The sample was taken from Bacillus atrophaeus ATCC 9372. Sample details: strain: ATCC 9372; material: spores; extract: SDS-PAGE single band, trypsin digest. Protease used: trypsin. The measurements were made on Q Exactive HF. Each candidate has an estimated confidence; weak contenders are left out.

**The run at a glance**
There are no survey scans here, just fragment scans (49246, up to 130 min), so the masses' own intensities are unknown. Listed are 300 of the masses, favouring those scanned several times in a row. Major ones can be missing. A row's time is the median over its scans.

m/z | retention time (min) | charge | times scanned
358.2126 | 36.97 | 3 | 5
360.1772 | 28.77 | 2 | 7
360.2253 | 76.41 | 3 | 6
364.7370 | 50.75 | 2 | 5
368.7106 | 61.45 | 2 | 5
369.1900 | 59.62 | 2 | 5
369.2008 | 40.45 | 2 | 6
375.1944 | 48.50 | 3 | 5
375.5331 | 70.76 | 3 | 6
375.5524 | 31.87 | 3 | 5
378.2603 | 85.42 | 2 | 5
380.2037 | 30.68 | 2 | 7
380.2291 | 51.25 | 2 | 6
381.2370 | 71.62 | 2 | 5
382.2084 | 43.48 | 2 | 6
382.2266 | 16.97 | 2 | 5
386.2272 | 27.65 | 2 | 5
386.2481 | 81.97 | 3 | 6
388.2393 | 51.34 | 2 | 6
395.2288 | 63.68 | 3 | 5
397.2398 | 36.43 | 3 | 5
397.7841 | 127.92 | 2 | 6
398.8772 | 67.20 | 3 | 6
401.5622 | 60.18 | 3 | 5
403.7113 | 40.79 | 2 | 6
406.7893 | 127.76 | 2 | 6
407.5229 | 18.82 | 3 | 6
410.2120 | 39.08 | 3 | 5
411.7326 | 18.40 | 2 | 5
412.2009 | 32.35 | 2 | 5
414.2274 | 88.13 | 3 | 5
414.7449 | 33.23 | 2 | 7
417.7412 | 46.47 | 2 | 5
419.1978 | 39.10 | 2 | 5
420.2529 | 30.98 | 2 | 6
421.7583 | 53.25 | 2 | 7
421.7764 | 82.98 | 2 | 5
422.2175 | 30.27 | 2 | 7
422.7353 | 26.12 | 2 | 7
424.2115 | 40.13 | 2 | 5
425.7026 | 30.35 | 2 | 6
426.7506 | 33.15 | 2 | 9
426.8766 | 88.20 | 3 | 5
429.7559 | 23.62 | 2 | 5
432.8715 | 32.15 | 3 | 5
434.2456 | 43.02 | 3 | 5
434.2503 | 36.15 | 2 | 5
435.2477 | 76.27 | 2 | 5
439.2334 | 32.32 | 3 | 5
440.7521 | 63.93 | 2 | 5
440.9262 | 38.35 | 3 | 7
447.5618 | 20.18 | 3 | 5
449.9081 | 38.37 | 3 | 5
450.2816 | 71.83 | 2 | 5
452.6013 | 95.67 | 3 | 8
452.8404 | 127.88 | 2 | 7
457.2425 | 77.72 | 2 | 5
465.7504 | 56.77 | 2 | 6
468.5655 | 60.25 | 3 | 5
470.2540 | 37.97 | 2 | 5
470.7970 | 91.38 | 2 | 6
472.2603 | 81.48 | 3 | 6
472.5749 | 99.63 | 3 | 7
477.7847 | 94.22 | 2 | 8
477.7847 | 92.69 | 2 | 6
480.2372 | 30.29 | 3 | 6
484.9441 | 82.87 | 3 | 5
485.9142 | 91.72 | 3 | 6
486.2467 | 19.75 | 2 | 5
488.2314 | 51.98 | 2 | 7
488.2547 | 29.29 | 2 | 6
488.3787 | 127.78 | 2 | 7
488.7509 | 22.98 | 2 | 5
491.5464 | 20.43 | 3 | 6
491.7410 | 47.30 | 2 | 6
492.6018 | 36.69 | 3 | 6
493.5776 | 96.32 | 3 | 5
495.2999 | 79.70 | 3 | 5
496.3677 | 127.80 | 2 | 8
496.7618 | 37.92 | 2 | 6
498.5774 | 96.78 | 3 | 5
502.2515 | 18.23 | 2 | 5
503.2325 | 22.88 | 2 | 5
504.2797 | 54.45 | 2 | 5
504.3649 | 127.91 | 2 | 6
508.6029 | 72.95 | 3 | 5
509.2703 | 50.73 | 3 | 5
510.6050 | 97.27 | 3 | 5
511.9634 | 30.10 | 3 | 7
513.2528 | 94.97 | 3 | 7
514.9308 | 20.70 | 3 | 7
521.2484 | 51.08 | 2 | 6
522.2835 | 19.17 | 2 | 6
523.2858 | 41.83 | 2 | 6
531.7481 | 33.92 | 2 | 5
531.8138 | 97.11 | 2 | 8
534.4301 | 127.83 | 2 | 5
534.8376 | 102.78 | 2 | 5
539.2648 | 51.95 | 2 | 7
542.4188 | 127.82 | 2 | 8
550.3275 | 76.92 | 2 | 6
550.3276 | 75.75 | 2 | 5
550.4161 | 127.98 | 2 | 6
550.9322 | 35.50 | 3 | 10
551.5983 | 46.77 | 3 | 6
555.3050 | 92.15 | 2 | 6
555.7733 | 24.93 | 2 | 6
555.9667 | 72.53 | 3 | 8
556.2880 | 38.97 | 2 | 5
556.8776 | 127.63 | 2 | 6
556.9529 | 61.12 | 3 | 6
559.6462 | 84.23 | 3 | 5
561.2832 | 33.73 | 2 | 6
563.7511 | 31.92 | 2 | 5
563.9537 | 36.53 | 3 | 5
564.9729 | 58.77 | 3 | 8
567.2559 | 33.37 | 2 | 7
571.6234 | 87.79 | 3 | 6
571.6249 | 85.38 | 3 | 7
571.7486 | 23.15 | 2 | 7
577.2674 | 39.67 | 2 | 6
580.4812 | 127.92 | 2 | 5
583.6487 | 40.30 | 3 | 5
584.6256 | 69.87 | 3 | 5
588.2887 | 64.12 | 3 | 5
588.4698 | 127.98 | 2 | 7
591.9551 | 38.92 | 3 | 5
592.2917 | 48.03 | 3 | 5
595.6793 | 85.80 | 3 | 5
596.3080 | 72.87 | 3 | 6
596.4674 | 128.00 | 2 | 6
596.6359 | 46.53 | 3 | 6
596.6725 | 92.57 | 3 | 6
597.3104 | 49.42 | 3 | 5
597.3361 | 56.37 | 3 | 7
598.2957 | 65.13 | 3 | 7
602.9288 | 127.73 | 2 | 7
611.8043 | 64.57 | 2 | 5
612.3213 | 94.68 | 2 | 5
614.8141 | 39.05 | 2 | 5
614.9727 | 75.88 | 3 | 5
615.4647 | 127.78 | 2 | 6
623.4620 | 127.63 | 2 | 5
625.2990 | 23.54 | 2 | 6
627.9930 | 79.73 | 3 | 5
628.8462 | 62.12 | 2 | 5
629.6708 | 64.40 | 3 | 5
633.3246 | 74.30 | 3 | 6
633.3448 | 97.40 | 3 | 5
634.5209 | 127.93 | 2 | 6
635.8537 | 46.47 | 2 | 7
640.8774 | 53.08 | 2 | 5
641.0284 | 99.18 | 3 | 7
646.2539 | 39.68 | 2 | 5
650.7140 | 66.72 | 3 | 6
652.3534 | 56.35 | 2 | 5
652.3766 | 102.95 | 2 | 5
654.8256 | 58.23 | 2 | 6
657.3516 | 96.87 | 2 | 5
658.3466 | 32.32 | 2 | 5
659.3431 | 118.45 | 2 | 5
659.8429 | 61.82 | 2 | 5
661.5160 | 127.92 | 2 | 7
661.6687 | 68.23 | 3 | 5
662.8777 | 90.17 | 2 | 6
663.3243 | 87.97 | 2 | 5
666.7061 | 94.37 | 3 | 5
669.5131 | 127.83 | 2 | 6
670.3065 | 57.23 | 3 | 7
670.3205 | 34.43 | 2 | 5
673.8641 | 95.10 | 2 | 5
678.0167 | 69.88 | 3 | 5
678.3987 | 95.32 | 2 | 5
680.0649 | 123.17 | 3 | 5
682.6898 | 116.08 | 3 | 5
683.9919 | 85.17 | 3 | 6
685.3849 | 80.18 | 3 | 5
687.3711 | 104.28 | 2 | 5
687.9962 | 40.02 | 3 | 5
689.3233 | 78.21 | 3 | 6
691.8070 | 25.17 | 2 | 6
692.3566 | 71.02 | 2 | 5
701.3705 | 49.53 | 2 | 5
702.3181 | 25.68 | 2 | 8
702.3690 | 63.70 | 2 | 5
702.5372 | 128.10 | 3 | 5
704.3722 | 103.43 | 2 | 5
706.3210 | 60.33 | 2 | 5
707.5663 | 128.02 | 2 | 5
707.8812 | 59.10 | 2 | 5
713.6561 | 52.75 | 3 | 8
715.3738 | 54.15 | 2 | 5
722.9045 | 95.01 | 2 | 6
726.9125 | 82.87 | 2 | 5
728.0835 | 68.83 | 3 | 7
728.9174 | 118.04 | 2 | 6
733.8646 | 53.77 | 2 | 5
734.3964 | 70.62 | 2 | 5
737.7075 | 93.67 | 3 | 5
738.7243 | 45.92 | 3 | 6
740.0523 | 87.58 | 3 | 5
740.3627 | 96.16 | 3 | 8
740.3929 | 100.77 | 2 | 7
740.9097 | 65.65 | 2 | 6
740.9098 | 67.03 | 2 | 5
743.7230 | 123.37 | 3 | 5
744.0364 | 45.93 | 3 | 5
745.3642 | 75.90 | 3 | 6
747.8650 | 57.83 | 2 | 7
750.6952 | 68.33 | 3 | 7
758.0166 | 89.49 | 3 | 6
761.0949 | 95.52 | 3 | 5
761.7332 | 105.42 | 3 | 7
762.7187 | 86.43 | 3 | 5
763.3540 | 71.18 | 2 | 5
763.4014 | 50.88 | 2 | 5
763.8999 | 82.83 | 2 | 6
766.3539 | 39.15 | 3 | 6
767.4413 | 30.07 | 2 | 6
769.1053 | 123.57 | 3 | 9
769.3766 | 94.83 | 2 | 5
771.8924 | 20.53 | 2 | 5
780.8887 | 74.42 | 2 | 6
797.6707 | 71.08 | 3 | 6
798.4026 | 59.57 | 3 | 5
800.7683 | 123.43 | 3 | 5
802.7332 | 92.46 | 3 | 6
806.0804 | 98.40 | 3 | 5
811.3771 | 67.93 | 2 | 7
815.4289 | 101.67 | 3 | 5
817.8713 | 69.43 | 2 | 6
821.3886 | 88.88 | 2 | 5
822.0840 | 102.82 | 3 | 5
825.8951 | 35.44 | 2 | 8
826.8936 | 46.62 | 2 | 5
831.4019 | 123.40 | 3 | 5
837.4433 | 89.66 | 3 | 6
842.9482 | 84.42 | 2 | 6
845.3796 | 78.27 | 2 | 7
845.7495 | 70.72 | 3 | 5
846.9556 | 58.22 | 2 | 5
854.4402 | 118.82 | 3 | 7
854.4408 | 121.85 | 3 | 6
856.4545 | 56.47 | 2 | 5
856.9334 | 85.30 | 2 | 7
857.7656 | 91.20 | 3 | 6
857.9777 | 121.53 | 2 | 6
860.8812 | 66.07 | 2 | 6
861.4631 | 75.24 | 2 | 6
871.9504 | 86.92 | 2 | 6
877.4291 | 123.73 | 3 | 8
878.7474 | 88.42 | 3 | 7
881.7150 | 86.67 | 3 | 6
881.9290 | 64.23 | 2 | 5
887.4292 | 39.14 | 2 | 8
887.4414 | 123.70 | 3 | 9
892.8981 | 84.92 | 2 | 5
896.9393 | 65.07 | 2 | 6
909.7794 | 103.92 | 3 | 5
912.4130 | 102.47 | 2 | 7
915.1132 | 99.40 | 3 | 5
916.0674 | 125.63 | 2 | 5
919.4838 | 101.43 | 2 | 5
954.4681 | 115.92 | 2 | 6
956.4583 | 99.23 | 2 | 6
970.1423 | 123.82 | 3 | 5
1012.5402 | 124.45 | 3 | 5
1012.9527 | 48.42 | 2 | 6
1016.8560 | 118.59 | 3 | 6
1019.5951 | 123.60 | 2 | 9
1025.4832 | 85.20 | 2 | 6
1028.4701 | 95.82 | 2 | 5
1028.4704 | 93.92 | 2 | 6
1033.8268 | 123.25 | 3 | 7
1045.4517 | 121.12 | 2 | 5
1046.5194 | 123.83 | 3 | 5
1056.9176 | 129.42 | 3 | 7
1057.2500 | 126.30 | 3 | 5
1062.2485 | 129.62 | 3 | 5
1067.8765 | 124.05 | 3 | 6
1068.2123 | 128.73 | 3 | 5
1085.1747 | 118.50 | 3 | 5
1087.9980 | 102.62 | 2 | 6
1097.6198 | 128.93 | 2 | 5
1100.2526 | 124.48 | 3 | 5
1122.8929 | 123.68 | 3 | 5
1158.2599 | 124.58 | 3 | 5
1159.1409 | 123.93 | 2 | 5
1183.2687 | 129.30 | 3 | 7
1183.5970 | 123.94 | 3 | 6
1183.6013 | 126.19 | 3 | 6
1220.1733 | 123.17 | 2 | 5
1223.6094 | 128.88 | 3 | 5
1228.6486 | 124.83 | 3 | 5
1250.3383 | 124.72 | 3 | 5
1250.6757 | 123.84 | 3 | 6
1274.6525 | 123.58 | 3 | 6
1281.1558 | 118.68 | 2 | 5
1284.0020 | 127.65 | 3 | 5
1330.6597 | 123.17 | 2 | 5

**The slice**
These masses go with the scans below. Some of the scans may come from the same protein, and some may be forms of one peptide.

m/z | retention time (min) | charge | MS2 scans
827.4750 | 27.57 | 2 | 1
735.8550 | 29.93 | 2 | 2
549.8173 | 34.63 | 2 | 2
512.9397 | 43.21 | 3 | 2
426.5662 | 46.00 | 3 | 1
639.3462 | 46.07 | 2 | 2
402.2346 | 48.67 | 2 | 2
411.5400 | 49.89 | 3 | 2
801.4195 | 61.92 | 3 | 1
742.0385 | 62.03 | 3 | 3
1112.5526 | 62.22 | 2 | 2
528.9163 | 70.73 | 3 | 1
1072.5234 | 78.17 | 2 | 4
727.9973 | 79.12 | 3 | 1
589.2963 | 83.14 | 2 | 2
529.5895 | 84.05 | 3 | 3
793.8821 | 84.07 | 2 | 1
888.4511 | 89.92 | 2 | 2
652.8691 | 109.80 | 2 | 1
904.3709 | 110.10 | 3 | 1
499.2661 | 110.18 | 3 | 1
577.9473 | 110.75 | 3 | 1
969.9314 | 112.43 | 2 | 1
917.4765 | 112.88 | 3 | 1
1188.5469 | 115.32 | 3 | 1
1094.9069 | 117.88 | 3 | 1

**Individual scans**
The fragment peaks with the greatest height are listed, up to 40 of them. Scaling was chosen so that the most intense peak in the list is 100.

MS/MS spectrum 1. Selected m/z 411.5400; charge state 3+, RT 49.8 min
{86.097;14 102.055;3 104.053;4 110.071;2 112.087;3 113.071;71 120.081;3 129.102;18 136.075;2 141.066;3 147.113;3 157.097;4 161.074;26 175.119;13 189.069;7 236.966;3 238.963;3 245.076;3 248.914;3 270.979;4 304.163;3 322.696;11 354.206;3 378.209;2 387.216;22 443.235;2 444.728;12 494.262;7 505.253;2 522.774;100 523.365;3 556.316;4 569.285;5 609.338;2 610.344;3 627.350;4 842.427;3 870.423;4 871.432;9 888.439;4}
Peak identities: [(175.119, "y1 +R"), (304.163, "y2 +E"), (322.696, "y5 2+ +ALR"), (387.216, "y6 2+ +E"), (888.439, "y7 +D"), (444.728, "y7 2+"), (494.262, "y8 2+ +V"), (522.774, "y9 2+ +G"), (189.069, "b2 +GM"), (443.235, "y3-NH3"), (556.316, "y4-NH3"), (627.350, "y5-NH3"), (378.209, "y6-H2O 2+"), (871.432, "y7-NH3"), (161.074, "a2"), (129.102, "internal-GV-CO"), (157.097, "internal-GV"), (245.076, "internal-DE"), (86.097, "imm(L/I)"), (102.055, "imm(E)"), (104.053, "imm(M)"), (112.087, "imm(R-NH3)")]
Candidate sequences: {"GMGVDEALRER": "high, 99%"}
From: GTPase Obg (obgE, A0ABM5LZJ7)

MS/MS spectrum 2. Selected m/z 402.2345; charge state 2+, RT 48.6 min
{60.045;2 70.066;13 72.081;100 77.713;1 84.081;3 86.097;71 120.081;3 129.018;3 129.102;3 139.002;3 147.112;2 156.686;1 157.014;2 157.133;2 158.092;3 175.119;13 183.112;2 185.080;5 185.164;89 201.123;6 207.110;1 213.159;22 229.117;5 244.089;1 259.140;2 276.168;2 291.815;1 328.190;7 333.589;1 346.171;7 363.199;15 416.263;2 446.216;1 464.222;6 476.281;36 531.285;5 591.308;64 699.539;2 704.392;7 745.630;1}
Peak identities: [(175.119, "y1 +R"), (276.168, "y2 +T"), (363.199, "y3 +S"), (476.281, "y4 +I"), (591.308, "y5 +D"), (704.392, "y6 +L"), (213.159, "b2 +VL"), (328.190, "b3 +D"), (158.092, "y1-NH3"), (259.140, "y2-NH3"), (346.171, "y3-NH3"), (185.164, "a2"), (183.112, "internal-IS-H2O"), (201.123, "internal-IS"), (229.117, "internal-LD"), (60.045, "imm(S)"), (72.081, "imm(V)"), (86.097, "imm(L/I)")]
Candidate sequences: {"VLDISTR": "high, 99%"}
From: Leucine dehydrogenase (BATR1942_10345, A0ABM5LYN3)

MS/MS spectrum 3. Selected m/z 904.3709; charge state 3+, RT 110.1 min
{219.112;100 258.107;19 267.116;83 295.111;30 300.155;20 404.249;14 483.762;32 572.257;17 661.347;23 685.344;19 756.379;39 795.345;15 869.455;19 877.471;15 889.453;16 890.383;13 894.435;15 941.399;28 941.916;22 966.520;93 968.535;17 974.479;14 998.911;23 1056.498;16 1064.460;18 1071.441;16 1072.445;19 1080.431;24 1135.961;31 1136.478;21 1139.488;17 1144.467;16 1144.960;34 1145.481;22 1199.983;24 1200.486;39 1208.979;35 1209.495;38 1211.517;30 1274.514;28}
Peak identities: [(404.249, "y4"), (661.347, "y6 +EQ"), (1064.460, "y9 +C[Carbamidomethyl]QD"), (1211.517, "y10 +F"), (941.399, "y15 2+"), (998.911, "y16 2+ +D"), (1080.431, "y17 2+ +Y"), (1144.467, "y18 2+ +Q"), (1208.979, "y19 2+ +E"), (1274.514, "y20 2+ +M"), (295.111, "b2 +YM"), (1071.441, "y17-H2O 2+"), (1135.961, "y18-NH3 2+"), (1199.983, "y19-H2O 2+"), (1200.486, "y19-NH3 2+"), (267.116, "a2"), (258.107, "internal-EQ"), (1144.960, "y18 2+ iso1")]
Candidate sequences: {"YMEQYDYEQLVFC[Carbamidomethyl]QDEQSGLK, carrying a calcium ion in place of two protons (+37.947 Da) at an undetermined site": "fairly high, 90%"}
From: Leucine dehydrogenase (BATR1942_10345, A0ABM5LYN3)

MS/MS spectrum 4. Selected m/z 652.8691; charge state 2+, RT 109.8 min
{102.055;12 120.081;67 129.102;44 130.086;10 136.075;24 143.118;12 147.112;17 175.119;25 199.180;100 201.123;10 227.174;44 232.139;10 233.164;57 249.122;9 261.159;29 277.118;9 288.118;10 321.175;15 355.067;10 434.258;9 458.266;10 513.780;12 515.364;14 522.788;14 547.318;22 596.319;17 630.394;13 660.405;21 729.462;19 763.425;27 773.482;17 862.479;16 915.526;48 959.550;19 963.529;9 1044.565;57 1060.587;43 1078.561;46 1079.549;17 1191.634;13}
Peak identities: [(147.112, "y1 +K"), (321.175, "y3 +SS"), (434.258, "y4 +L"), (763.425, "y7 +TDI"), (862.479, "y8 +V"), (963.529, "y9 +T"), (1078.561, "y10 +D"), (1191.634, "y11 +L"), (596.319, "y11 2+"), (227.174, "b2 +LL"), (129.102, "y1-H2O"), (130.086, "y1-NH3"), (199.180, "a2")]
Candidate sequences: {"LLDTVTDILSSK": "high, 99%"}
From: Molybdate binding regulator (BATR1942_14625, A0ABM5M0T4)

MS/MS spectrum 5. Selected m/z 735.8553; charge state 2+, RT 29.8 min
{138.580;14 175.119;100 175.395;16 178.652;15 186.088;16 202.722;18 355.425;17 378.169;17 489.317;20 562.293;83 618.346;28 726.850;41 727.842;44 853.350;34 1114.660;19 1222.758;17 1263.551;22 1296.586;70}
Peak identities: [(175.119, "y1 +R"), (489.317, "y4 +SVK"), (618.346, "y5 +E"), (562.293, "y9 2+"), (853.350, "b7"), (1296.586, "b11"), (726.850, "parent-H2O 2+")]
Candidate sequences: {"MTDFSRDESVKR": "fairly high, 90%"}
From: GTPase Obg (obgE, A0ABM5LZJ7)

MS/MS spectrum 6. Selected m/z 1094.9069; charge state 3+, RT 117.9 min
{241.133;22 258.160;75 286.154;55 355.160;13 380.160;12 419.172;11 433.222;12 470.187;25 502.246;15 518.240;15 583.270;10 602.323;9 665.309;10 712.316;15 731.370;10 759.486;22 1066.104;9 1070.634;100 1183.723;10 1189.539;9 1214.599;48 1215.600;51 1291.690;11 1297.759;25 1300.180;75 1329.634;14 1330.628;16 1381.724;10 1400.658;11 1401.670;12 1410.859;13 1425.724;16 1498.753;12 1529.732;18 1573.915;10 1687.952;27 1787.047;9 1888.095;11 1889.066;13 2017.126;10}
Peak identities: none
Candidate sequences: not identified

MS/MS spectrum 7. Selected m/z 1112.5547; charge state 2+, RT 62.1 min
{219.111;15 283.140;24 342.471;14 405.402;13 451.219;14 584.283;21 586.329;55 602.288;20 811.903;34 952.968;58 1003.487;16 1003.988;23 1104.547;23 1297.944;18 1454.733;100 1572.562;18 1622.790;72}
Peak identities: [(586.329, "y5"), (1622.790, "y15"), (811.903, "y15 2+"), (952.968, "y18 2+ +PAN"), (1003.487, "y19 2+ +T"), (219.111, "b2 +FA"), (602.288, "b6"), (584.283, "b6-H2O"), (283.140, "internal-PAN"), (1003.988, "y19 2+ iso1")]
Candidate sequences: {"FATPANPAPQLSEQGEPGKER": "fairly high, 90%"}
From: GTPase Obg (obgE, A0ABM5LZJ7)

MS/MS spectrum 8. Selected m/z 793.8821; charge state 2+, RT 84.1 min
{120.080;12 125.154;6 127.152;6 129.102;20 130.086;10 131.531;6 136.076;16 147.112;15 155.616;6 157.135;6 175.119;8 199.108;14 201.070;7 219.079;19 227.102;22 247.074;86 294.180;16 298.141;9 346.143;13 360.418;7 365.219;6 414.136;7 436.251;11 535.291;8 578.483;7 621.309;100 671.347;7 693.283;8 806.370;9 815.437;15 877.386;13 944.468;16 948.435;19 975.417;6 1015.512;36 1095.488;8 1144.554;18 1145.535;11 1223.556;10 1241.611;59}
Peak identities: [(147.112, "y1 +K"), (294.180, "y2 +F"), (365.219, "y3 +A"), (436.251, "y4 +A"), (815.437, "y7 +EHL"), (944.468, "y8 +E"), (1015.512, "y9 +A"), (1144.554, "y10 +E"), (1241.611, "y11 +P"), (621.309, "y11 2+"), (247.074, "b2 +MD"), (346.143, "b3 +V"), (129.102, "y1-H2O"), (130.086, "y1-NH3"), (219.079, "a2"), (199.108, "internal-PE-CO"), (227.102, "internal-PE"), (298.141, "internal-PEA"), (693.283, "internal-PEAEEH"), (120.080, "imm(F)")]
Candidate sequences: {"MDVPEAEEHLAAFK": "high, 99%"}
From: GTPase Obg (obgE, A0ABM5LZJ7)

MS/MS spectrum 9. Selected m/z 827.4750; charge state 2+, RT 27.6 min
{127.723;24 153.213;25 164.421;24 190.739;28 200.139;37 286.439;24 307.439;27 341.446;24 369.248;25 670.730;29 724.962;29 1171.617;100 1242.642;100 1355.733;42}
Peak identities: [(1171.617, "y11"), (1242.642, "y12 +A"), (1355.733, "y13 +I"), (200.139, "b2 +AK")]
Candidate sequences: {"AKVIAGAANNQLKEAR": "fairly high, 90%"}
From: Leucine dehydrogenase (BATR1942_10345, A0ABM5LYN3)

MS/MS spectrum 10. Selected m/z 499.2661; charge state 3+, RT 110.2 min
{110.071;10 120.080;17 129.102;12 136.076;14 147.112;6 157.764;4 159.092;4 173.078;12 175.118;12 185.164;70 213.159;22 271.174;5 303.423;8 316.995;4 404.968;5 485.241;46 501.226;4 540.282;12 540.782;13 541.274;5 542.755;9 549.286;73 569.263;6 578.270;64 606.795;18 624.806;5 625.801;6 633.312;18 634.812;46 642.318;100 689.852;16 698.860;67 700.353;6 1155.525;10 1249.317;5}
Peak identities: [(147.112, "y1 +K"), (606.795, "y12 2+"), (642.318, "y13 2+ +A"), (698.860, "y14 2+ +L"), (213.159, "b2 +VL"), (129.102, "y1-H2O"), (633.312, "y13-H2O 2+"), (689.852, "y14-H2O 2+"), (185.164, "a2"), (120.080, "imm(F)")]
Candidate sequences: {"VLADVGLVGFPSVGK + a calcium ion in place of two protons (+37.947 Da) (site open)": "very low, 25%", "anything else": "medium, 75%"}
From: GTPase Obg (obgE, A0ABM5LZJ7), if the peptide is right

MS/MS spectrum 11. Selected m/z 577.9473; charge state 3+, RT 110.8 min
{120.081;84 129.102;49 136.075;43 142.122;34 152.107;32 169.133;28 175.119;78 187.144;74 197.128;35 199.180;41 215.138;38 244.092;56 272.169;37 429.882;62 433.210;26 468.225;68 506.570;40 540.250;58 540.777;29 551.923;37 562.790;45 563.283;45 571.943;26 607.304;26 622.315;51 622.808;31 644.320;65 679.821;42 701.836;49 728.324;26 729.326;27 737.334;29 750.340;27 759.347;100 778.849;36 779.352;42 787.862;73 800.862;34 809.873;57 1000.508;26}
Peak identities: none
Candidate sequences: not identified

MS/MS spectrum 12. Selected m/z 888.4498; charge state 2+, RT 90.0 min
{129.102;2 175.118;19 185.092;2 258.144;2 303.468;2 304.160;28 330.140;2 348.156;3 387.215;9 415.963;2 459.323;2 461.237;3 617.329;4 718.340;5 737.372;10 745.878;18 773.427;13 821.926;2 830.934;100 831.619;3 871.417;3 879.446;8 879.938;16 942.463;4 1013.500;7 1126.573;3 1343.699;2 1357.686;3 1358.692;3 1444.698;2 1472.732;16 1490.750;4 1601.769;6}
Peak identities: [(175.118, "y1 +R"), (304.160, "y2 +E"), (617.329, "y5 +LAE"), (773.427, "y6 +R"), (1490.750, "y13"), (745.878, "y13 2+"), (830.934, "y15 2+ +GI"), (1343.699, "b13"), (1472.732, "b14 +E"), (1601.769, "b15 +E"), (871.417, "y7-NH3"), (942.463, "y8-NH3"), (1013.500, "y9-NH3"), (1126.573, "y10-NH3"), (737.372, "y13-NH3 2+"), (821.926, "y15-H2O 2+"), (258.144, "a3"), (879.446, "parent-H2O 2+"), (879.938, "parent-NH3 2+"), (185.092, "internal-PS"), (348.156, "internal-PSY"), (461.237, "internal-IPSY")]
Candidate sequences: {"DGIPSYLAADRLAEER": "fairly high, 90%"}
From: Leucine dehydrogenase (BATR1942_10345, A0ABM5LYN3)

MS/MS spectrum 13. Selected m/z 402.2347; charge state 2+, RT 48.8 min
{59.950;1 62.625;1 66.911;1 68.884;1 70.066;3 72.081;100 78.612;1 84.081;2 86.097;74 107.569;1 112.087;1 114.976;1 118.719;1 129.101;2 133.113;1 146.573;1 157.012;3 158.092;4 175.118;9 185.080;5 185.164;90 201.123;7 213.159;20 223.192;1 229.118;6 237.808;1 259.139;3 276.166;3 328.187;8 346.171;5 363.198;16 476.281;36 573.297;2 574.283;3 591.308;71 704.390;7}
The same precursor as scan 2 and at about the same time. Shared peaks include scan 2's b2, b3, y1, y2, y3, y4, y5 and y6.
Peak identities: [(175.118, "y1 +R"), (276.166, "y2 +T"), (363.198, "y3 +S"), (476.281, "y4 +I"), (591.308, "y5 +D"), (704.390, "y6 +L"), (213.159, "b2 +VL"), (328.187, "b3 +D"), (158.092, "y1-NH3"), (259.139, "y2-NH3"), (346.171, "y3-NH3"), (573.297, "y5-H2O"), (574.283, "y5-NH3"), (185.164, "a2"), (201.123, "internal-IS"), (229.118, "internal-LD"), (72.081, "imm(V)"), (86.097, "imm(L/I)"), (112.087, "imm(R-NH3)")]
Candidate sequences: {"VLDISTR": "high, 99%"}
From: Leucine dehydrogenase (BATR1942_10345, A0ABM5LYN3)

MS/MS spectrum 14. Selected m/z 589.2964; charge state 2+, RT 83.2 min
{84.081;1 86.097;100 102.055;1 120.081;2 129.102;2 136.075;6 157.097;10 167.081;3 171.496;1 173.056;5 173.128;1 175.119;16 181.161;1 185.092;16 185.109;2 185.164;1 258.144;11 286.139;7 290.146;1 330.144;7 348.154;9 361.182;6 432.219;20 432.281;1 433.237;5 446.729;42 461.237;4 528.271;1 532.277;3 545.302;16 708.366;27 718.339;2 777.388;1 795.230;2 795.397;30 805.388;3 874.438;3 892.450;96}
Relative to scan 12, the neutral mass is about 598.31 Da lighter. Recurring here: scan 12's y1. Moved by the same mass, divided by the ion's charge: scan 12's y13 to 892.450 (y8 here), y13 2+ to 446.729 (y8 2+ here).
Peak identities: [(175.119, "y1 +R"), (290.146, "y2 +D"), (361.182, "y3 +A"), (432.219, "y4 +A"), (545.302, "y5 +L"), (708.366, "y6 +Y"), (795.397, "y7 +S"), (892.450, "y8 +P"), (446.729, "y8 2+"), (173.056, "b2 +DG"), (286.139, "b3 +I"), (777.388, "y7-H2O"), (874.438, "y8-H2O"), (258.144, "a3"), (157.097, "internal-PS-CO"), (167.081, "internal-PS-H2O"), (185.092, "internal-PS"), (330.144, "internal-PSY-H2O"), (348.154, "internal-PSY"), (461.237, "internal-IPSY"), (532.277, "internal-PSYLA"), (86.097, "imm(L/I)"), (136.075, "imm(Y)")]
Candidate sequences: {"DGIPSYLAADR": "high, 99%"}
From: Leucine dehydrogenase (BATR1942_10345, A0ABM5LYN3)

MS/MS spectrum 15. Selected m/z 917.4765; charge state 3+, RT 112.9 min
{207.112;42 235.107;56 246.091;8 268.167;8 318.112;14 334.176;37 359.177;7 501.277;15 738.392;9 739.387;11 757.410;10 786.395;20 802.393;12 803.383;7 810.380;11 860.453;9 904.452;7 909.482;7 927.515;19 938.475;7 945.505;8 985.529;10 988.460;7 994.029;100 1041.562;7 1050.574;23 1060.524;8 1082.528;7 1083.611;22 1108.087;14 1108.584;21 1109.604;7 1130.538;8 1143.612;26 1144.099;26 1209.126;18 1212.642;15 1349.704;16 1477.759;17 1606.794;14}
Peak identities: [(757.410, "y6"), (927.515, "y8 +GL"), (1083.611, "y10 +GV"), (1212.642, "y11 +E"), (1349.704, "y12 +H"), (1477.759, "y14 +GA"), (739.387, "y14 2+"), (1606.794, "y15 +E"), (860.453, "y16 2+ +I"), (945.505, "y18 2+ +GL"), (994.029, "y19 2+ +P"), (1050.574, "y20 2+ +L"), (1108.087, "y21 2+ +D"), (1143.612, "y22 2+ +A"), (1209.126, "y23 2+ +M"), (235.107, "b2 +SF"), (334.176, "b3 +V"), (985.529, "y19-NH3 2+"), (1041.562, "y20-H2O 2+"), (207.112, "a2"), (268.167, "internal-LPG"), (318.112, "internal-MAD"), (1108.584, "y21 2+ iso1")]
Candidate sequences: {"SFVMADLPGLIEGAHEGVGLGHQFLR": "high, 99%"}
From: GTPase Obg (obgE, A0ABM5LZJ7)

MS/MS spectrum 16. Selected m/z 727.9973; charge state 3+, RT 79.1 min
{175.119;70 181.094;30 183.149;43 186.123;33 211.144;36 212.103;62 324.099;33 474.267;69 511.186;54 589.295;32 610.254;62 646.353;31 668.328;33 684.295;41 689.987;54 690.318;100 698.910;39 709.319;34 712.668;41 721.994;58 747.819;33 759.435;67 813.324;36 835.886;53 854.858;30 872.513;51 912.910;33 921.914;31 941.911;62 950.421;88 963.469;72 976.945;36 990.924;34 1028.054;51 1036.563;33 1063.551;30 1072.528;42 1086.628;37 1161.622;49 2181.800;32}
Peak identities: [(175.119, "y1 +R"), (474.267, "y4 +EGL"), (589.295, "y5 +D"), (1161.622, "y10"), (835.886, "y16 2+"), (921.914, "y18 2+ +GD"), (950.421, "y19 2+ +G"), (689.987, "y21 3+ +PA"), (212.103, "b3 +GGP"), (511.186, "b13 2+"), (610.254, "b15 2+ +VV"), (747.819, "b17 2+ +FQ"), (854.858, "b19 2+ +VD"), (912.910, "y18-H2O 2+"), (941.911, "y19-NH3 2+"), (976.945, "y20-H2O 2+"), (721.994, "parent-H2O 3+"), (186.123, "internal-GK"), (690.318, "y21 3+ iso1")]
Candidate sequences: {"GGPAGGDGGKGGDVVFQVDEGLR with a calcium ion in place of two protons (+37.947 Da) (unlocalised)": "low, 40%", "anything else": "low, 60%"}
From: GTPase Obg (obgE, A0ABM5LZJ7), if the peptide is right

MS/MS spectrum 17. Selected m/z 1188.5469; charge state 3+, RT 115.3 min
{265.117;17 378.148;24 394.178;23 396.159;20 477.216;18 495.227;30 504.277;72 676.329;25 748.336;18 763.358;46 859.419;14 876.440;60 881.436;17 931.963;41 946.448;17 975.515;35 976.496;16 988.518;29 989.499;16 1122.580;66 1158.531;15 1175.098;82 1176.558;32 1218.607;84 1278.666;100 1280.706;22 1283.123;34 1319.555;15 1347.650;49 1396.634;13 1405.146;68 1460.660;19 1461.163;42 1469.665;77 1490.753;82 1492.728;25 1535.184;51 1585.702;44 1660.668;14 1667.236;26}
Peak identities: [(504.277, "y4"), (676.329, "y6 +GD"), (763.358, "y7 +S"), (876.440, "y8 +L"), (975.515, "y9 +V"), (1122.580, "y10 +F"), (1278.666, "y12 +GV"), (1490.753, "y14 +PD"), (881.436, "y16 2+ +RD"), (931.963, "y17 2+ +T"), (988.518, "y18 2+ +I"), (1175.098, "y21 2+ +PFE"), (1218.607, "y22 2+ +S"), (1283.123, "y23 2+ +E"), (1347.650, "y24 2+ +E"), (1405.146, "y25 2+ +D"), (1469.665, "y26 2+ +E"), (1535.184, "y27 2+ +M"), (1585.702, "y28 2+ +T"), (1667.236, "y29 2+ +Y"), (394.178, "b3 +VMY"), (495.227, "b4 +T"), (859.419, "y8-NH3"), (1396.634, "y25-NH3 2+"), (1460.660, "y26-H2O 2+"), (1461.163, "y26-NH3 2+"), (477.216, "b4-H2O"), (265.117, "internal-YT"), (378.148, "internal-MYT-H2O"), (396.159, "internal-MYT")]
Candidate sequences: {"VMYTMEDEESPFEITRDPDGVFVLSGDSLER": "high, 99%"}
From: GTPase Obg (obgE, A0ABM5LZJ7)

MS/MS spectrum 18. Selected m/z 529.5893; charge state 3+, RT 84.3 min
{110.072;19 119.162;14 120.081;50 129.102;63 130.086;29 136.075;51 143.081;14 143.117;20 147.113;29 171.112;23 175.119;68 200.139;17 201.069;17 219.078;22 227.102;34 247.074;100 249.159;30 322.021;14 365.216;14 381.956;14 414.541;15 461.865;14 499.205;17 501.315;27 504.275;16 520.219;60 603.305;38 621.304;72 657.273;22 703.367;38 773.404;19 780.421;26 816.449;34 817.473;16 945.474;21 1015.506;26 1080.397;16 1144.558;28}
Same neutral mass as scan 8, in a different charge state and at about the same time. Shared peaks include scan 8's b2, y1, y3, y9, y10 and y11 2+.
Peak identities: [(147.113, "y1 +K"), (365.216, "y3 +AF"), (1015.506, "y9"), (1144.558, "y10 +E"), (621.304, "y11 2+ +P"), (414.541, "y11 3+"), (247.074, "b2 +MD"), (129.102, "y1-H2O"), (130.086, "y1-NH3"), (219.078, "a2"), (110.072, "imm(H)"), (120.081, "imm(F)")]
Candidate sequences: {"MDVPEAEEHLAAFK": "fairly high, 90%"}
From: GTPase Obg (obgE, A0ABM5LZJ7)

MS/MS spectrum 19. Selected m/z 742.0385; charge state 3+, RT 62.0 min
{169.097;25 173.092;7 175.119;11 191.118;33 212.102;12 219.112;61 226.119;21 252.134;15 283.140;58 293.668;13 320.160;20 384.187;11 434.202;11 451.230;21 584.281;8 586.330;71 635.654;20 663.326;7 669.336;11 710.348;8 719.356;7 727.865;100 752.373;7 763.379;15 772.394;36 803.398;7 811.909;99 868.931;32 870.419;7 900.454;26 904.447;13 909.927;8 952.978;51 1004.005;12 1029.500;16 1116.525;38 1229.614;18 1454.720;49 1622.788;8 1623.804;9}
Same neutral mass as scan 7, at another charge and at about the same time. Recurring here: that scan's b2, y5, y15 2+ and y18 2+.
Peak identities: [(175.119, "y1 +R"), (586.330, "y5"), (293.668, "y5 2+"), (772.394, "y7 +GE"), (900.454, "y8 +Q"), (1029.500, "y9 +E"), (1116.525, "y10 +S"), (1229.614, "y11 +L"), (1454.720, "y13 +PQ"), (727.865, "y13 2+"), (763.379, "y14 2+ +A"), (811.909, "y15 2+ +P"), (868.931, "y16 2+ +N"), (904.447, "y17 2+ +A"), (952.978, "y18 2+ +P"), (635.654, "y18 3+"), (669.336, "y19 3+ +T"), (219.112, "b2 +FA"), (320.160, "b3 +T"), (719.356, "y13-NH3 2+"), (803.398, "y15-NH3 2+"), (584.281, "b6-H2O"), (752.373, "b8-H2O"), (191.118, "a2"), (169.097, "internal-PA"), (173.092, "internal-AT"), (212.102, "internal-NP"), (226.119, "internal-PQ"), (283.140, "internal-PAN"), (384.187, "internal-TPAN"), (451.230, "internal-PANPA")]
Candidate sequences: {"FATPANPAPQLSEQGEPGKER": "high, 99%"}
From: GTPase Obg (obgE, A0ABM5LZJ7)

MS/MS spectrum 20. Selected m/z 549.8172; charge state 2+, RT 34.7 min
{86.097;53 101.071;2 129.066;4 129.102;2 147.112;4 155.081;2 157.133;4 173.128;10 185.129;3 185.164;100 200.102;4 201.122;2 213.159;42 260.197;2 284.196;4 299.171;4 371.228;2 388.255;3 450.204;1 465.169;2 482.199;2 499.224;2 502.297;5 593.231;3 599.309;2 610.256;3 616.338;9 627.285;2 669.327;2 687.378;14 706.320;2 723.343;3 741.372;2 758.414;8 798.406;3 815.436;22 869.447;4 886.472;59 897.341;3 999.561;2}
Peak identities: [(147.112, "y1 +K"), (260.197, "y2 +L"), (388.255, "y3 +Q"), (502.297, "y4 +N"), (616.338, "y5 +N"), (687.378, "y6 +A"), (758.414, "y7 +A"), (815.436, "y8 +G"), (886.472, "y9 +A"), (999.561, "y10 +I"), (213.159, "b2 +VI"), (284.196, "b3 +A"), (129.102, "y1-H2O"), (371.228, "y3-NH3"), (599.309, "y5-NH3"), (798.406, "y8-NH3"), (869.447, "y9-NH3"), (185.164, "a2"), (129.066, "internal-AG"), (157.133, "internal-IA-CO"), (185.129, "internal-IA"), (200.102, "internal-AGA"), (86.097, "imm(L/I)"), (101.071, "imm(Q)")]
Candidate sequences: {"VIAGAANNQLK": "high, 99%"}
From: Leucine dehydrogenase (BATR1942_10345, A0ABM5LYN3)

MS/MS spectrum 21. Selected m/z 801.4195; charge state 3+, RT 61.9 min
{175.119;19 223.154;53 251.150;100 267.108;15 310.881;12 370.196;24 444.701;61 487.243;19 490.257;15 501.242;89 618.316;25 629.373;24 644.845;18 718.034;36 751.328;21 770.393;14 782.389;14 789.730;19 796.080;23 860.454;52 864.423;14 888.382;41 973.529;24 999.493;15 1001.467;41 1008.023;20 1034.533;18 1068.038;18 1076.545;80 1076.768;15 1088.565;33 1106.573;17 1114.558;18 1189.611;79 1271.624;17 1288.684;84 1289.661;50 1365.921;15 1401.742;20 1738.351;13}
Peak identities: [(175.119, "y1 +R"), (490.257, "y4 +SVE"), (618.316, "y5 +Q"), (860.454, "y7 +NK"), (973.529, "y8 +I"), (1088.565, "y9 +D"), (1189.611, "y10 +T"), (1288.684, "y11 +V"), (644.845, "y11 2+"), (1401.742, "y12 +I"), (1008.023, "y18 2+"), (1076.545, "y19 2+ +H"), (718.034, "y19 3+"), (251.150, "b2 +HL"), (888.382, "b8"), (444.701, "b8 2+"), (1001.467, "b9 +L"), (501.242, "b9 2+"), (1114.558, "b10 +I"), (999.493, "y18-NH3 2+"), (1068.038, "y19-NH3 2+"), (370.196, "b3-H2O"), (223.154, "a2"), (267.108, "internal-HE")]
Candidate sequences: {"HLHEEGANLIVTDINKQSVER": "high, 99%"}
From: Leucine dehydrogenase (BATR1942_10345, A0ABM5LYN3)

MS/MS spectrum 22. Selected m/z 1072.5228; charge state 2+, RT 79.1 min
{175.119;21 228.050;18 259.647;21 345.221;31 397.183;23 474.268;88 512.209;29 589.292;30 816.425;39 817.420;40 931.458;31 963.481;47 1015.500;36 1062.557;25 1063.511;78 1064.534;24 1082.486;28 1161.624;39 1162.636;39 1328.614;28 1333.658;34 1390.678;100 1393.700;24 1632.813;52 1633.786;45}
Peak identities: [(175.119, "y1 +R"), (345.221, "y3 +GL"), (474.268, "y4 +E"), (589.292, "y5 +D"), (816.425, "y7 +QV"), (963.481, "y8 +F"), (1062.557, "y9 +V"), (1161.624, "y10 +V"), (1333.658, "y12 +GD"), (1390.678, "y13 +G"), (1632.813, "y16 +GGK"), (931.458, "y19 2+ +GGD"), (1015.500, "y21 2+ +PA"), (397.183, "b6"), (512.209, "b7 +D"), (1082.486, "b14"), (1328.614, "b16 +VF"), (1063.511, "parent-H2O 2+"), (1162.636, "y10 iso1")]
Candidate sequences: {"GGPAGGDGGKGGDVVFQVDEGLR": "high, 99%"}
From: GTPase Obg (obgE, A0ABM5LZJ7)

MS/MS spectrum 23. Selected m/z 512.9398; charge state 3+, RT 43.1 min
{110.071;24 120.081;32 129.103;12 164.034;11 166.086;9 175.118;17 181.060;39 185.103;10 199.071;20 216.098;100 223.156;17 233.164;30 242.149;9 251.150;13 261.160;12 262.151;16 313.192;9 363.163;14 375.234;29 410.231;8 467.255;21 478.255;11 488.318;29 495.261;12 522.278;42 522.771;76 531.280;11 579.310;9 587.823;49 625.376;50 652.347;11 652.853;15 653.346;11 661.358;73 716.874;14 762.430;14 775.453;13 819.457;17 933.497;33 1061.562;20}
Peak identities: [(175.118, "y1 +R"), (262.151, "y2 +S"), (375.234, "y3 +L"), (488.318, "y4 +I"), (625.376, "y5 +H"), (313.192, "y5 2+"), (762.430, "y6 +H"), (819.457, "y7 +G"), (410.231, "y7 2+"), (933.497, "y8 +N"), (467.255, "y8 2+"), (1061.562, "y9 +Q"), (531.280, "y9 2+"), (587.823, "y10 2+ +L"), (661.358, "y11 2+ +F"), (216.098, "b2 +SQ"), (363.163, "b3 +F"), (522.278, "y9-H2O 2+"), (522.771, "y9-NH3 2+"), (579.310, "y10-NH3 2+"), (652.347, "y11-H2O 2+"), (716.874, "y12-NH3 2+"), (199.071, "b2-NH3"), (223.156, "internal-HI-CO"), (233.164, "internal-FL-CO"), (242.149, "internal-LQ"), (251.150, "internal-HI"), (261.160, "internal-FL"), (110.071, "imm(H)"), (120.081, "imm(F)"), (652.853, "y11-H2O 2+ iso1")]
Candidate sequences: {"SQFLQNGHHILSR": "high, 99%"}
From: Leucine dehydrogenase (BATR1942_10345, A0ABM5LYN3)

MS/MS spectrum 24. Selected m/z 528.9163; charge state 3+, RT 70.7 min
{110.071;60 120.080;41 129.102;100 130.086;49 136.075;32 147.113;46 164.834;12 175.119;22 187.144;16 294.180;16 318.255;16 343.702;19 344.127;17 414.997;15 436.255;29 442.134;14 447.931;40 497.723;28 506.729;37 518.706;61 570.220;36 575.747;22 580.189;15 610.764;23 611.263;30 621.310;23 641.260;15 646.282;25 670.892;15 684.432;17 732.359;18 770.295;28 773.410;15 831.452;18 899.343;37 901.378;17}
Against scan 8, the neutral mass is about 2.02 Da lighter. Shared peaks include that scan's y1, y2, y4 and y11 2+. Shifted by that mass: scan 8's b3 to 344.127.
Peak identities: [(147.113, "y1 +K"), (294.180, "y2 +F"), (436.255, "y4 +AA"), (343.702, "y6 2+ +HL"), (621.310, "y11 2+"), (344.127, "b3 +M[Oxidation]D[Dehydrated]V"), (570.220, "b5 +PE"), (641.260, "b6 +A"), (770.295, "b7 +E"), (899.343, "b8 +E"), (518.706, "b9 2+ +H"), (610.764, "b11 2+ +LA"), (646.282, "b12 2+ +A"), (129.102, "y1-H2O"), (130.086, "y1-NH3"), (110.071, "imm(H)"), (120.080, "imm(F)"), (611.263, "b11 2+ iso1")]
Candidate sequences: {"M[Oxidation]D[Dehydrated]VPEAEEHLAAFK": "fairly high, 85%", "anything else": "very low, 15%"}
From: GTPase Obg (obgE, A0ABM5LZJ7)

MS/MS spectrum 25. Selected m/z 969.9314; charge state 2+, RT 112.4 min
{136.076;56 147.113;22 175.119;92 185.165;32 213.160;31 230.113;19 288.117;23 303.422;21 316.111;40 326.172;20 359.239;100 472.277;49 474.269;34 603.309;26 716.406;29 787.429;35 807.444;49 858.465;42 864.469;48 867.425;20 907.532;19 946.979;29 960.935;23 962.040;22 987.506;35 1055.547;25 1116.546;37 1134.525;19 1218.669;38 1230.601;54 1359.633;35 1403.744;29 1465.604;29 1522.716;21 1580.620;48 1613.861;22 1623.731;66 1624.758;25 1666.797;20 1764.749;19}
Peak identities: none
Candidate sequences: no peptide assigned

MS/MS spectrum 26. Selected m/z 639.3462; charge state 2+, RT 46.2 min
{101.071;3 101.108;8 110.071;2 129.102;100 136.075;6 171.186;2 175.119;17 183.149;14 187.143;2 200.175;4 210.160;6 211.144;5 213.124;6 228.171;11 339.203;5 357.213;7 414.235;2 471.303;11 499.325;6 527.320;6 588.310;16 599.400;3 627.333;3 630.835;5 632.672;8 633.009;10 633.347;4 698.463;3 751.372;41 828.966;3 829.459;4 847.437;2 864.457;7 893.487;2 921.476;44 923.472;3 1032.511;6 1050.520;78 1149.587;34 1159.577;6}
Peak identities: [(175.119, "y1 +R"), (588.310, "y5"), (751.372, "y6 +Y"), (864.457, "y7 +I"), (921.476, "y8 +G"), (1050.520, "y9 +E"), (1149.587, "y10 +V"), (228.171, "b2 +KV"), (357.213, "b3 +E"), (414.235, "b4 +G"), (527.320, "b5 +I"), (847.437, "y7-NH3"), (1032.511, "y9-H2O"), (210.160, "b2-H2O"), (211.144, "b2-NH3"), (339.203, "b3-H2O"), (101.108, "a1"), (200.175, "a2"), (499.325, "a5"), (630.835, "parent-NH3 2+"), (136.075, "imm(Y)")]
Candidate sequences: {"KVEGIYGNIER": "high, 99%"}
From: Leucine dehydrogenase (BATR1942_10345, A0ABM5LYN3)

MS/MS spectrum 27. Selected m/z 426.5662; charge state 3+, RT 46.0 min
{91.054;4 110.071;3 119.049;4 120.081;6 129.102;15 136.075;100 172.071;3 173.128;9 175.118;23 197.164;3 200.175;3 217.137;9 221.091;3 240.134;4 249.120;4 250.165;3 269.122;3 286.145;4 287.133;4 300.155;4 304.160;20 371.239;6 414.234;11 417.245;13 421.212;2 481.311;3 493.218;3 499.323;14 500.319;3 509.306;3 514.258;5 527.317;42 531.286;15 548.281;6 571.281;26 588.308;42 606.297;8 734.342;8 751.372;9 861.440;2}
Same neutral mass as scan 26, in a different charge state and at about the same time. Recurring here: scan 26's b4, b5, y1, y5 and y6.
Peak identities: [(175.118, "y1 +R"), (304.160, "y2 +E"), (417.245, "y3 +I"), (531.286, "y4 +N"), (588.308, "y5 +G"), (751.372, "y6 +Y"), (414.234, "b4"), (527.317, "b5 +I"), (861.440, "b8 +YGN"), (287.133, "y2-NH3"), (514.258, "y4-NH3"), (571.281, "y5-NH3"), (286.145, "y5-NH3 2+"), (734.342, "y6-NH3"), (509.306, "b5-H2O"), (200.175, "a2"), (499.323, "a5"), (172.071, "internal-GN"), (221.091, "internal-YG"), (300.155, "internal-EGI"), (136.075, "imm(Y)")]
Candidate sequences: {"KVEGIYGNIER": "high, 99%"}
From: Leucine dehydrogenase (BATR1942_10345, A0ABM5LYN3)

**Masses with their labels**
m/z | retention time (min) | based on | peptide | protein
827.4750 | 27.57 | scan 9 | AKVIAGAANNQLKEAR | Leucine dehydrogenase (A0ABM5LYN3)
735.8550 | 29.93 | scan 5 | MTDFSRDESVKR | obgE
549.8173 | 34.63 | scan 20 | VIAGAANNQLK | Leucine dehydrogenase (A0ABM5LYN3)
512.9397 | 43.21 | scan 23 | SQFLQNGHHILSR | Leucine dehydrogenase (A0ABM5LYN3)
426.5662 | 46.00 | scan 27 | KVEGIYGNIER | Leucine dehydrogenase (A0ABM5LYN3)
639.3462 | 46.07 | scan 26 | KVEGIYGNIER | Leucine dehydrogenase (A0ABM5LYN3)
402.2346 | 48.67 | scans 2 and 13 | VLDISTR | Leucine dehydrogenase (A0ABM5LYN3)
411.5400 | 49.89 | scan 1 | GMGVDEALRER | obgE
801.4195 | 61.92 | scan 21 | HLHEEGANLIVTDINKQSVER | Leucine dehydrogenase (A0ABM5LYN3)
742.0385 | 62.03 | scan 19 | FATPANPAPQLSEQGEPGKER | obgE
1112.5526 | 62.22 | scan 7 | FATPANPAPQLSEQGEPGKER | obgE
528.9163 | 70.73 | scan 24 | M[Oxidation]D[Dehydrated]VPEAEEHLAAFK | obgE
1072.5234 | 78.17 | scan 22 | GGPAGGDGGKGGDVVFQVDEGLR | obgE
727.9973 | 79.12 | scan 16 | GGPAGGDGGKGGDVVFQVDEGLR with a calcium ion in place of two protons (+37.947 Da) (unlocalised) (only a guess) | obgE, if the peptide is right
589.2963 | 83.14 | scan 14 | DGIPSYLAADR | Leucine dehydrogenase (A0ABM5LYN3)
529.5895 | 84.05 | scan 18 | MDVPEAEEHLAAFK | obgE
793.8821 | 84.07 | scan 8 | MDVPEAEEHLAAFK | obgE
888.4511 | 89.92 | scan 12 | DGIPSYLAADRLAEER | Leucine dehydrogenase (A0ABM5LYN3)
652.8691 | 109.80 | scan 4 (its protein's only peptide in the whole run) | LLDTVTDILSSK | Molybdate binding regulator (A0ABM5M0T4) (rests on one peptide)
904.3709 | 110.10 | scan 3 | YMEQYDYEQLVFC[Carbamidomethyl]QDEQSGLK plus a calcium ion in place of two protons (+37.947 Da), site not determined | Leucine dehydrogenase (A0ABM5LYN3)
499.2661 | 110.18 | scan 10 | VLADVGLVGFPSVGK with a calcium ion in place of two protons (+37.947 Da) (unlocalised) (only a guess) | obgE, if the peptide is right
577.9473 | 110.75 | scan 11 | unknown | -
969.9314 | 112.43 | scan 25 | unknown | -
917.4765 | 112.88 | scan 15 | SFVMADLPGLIEGAHEGVGLGHQFLR | obgE
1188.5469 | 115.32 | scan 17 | VMYTMEDEESPFEITRDPDGVFVLSGDSLER | obgE
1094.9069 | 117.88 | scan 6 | unknown | -

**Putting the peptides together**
- Scans 1, 5, 7, 8, 15, 17, 18, 19, 22 and 24: 7 peptides of GTPase Obg (obgE, A0ABM5LZJ7). These scans cover residues 31-53, 129-149, 207-232, 284-297, 347-377, 381-392 and 399-409 of its 428 residues. Scans 10 and 16 may belong here too.
- Scans 2, 3, 9, 12, 13, 14, 20, 21, 23, 26 and 27: 9 peptides of Leucine dehydrogenase (BATR1942_10345, A0ABM5LYN3). These scans cover residues 6-26, 191-211, 253-268, 309-342 and 351-363 of its 364 residues.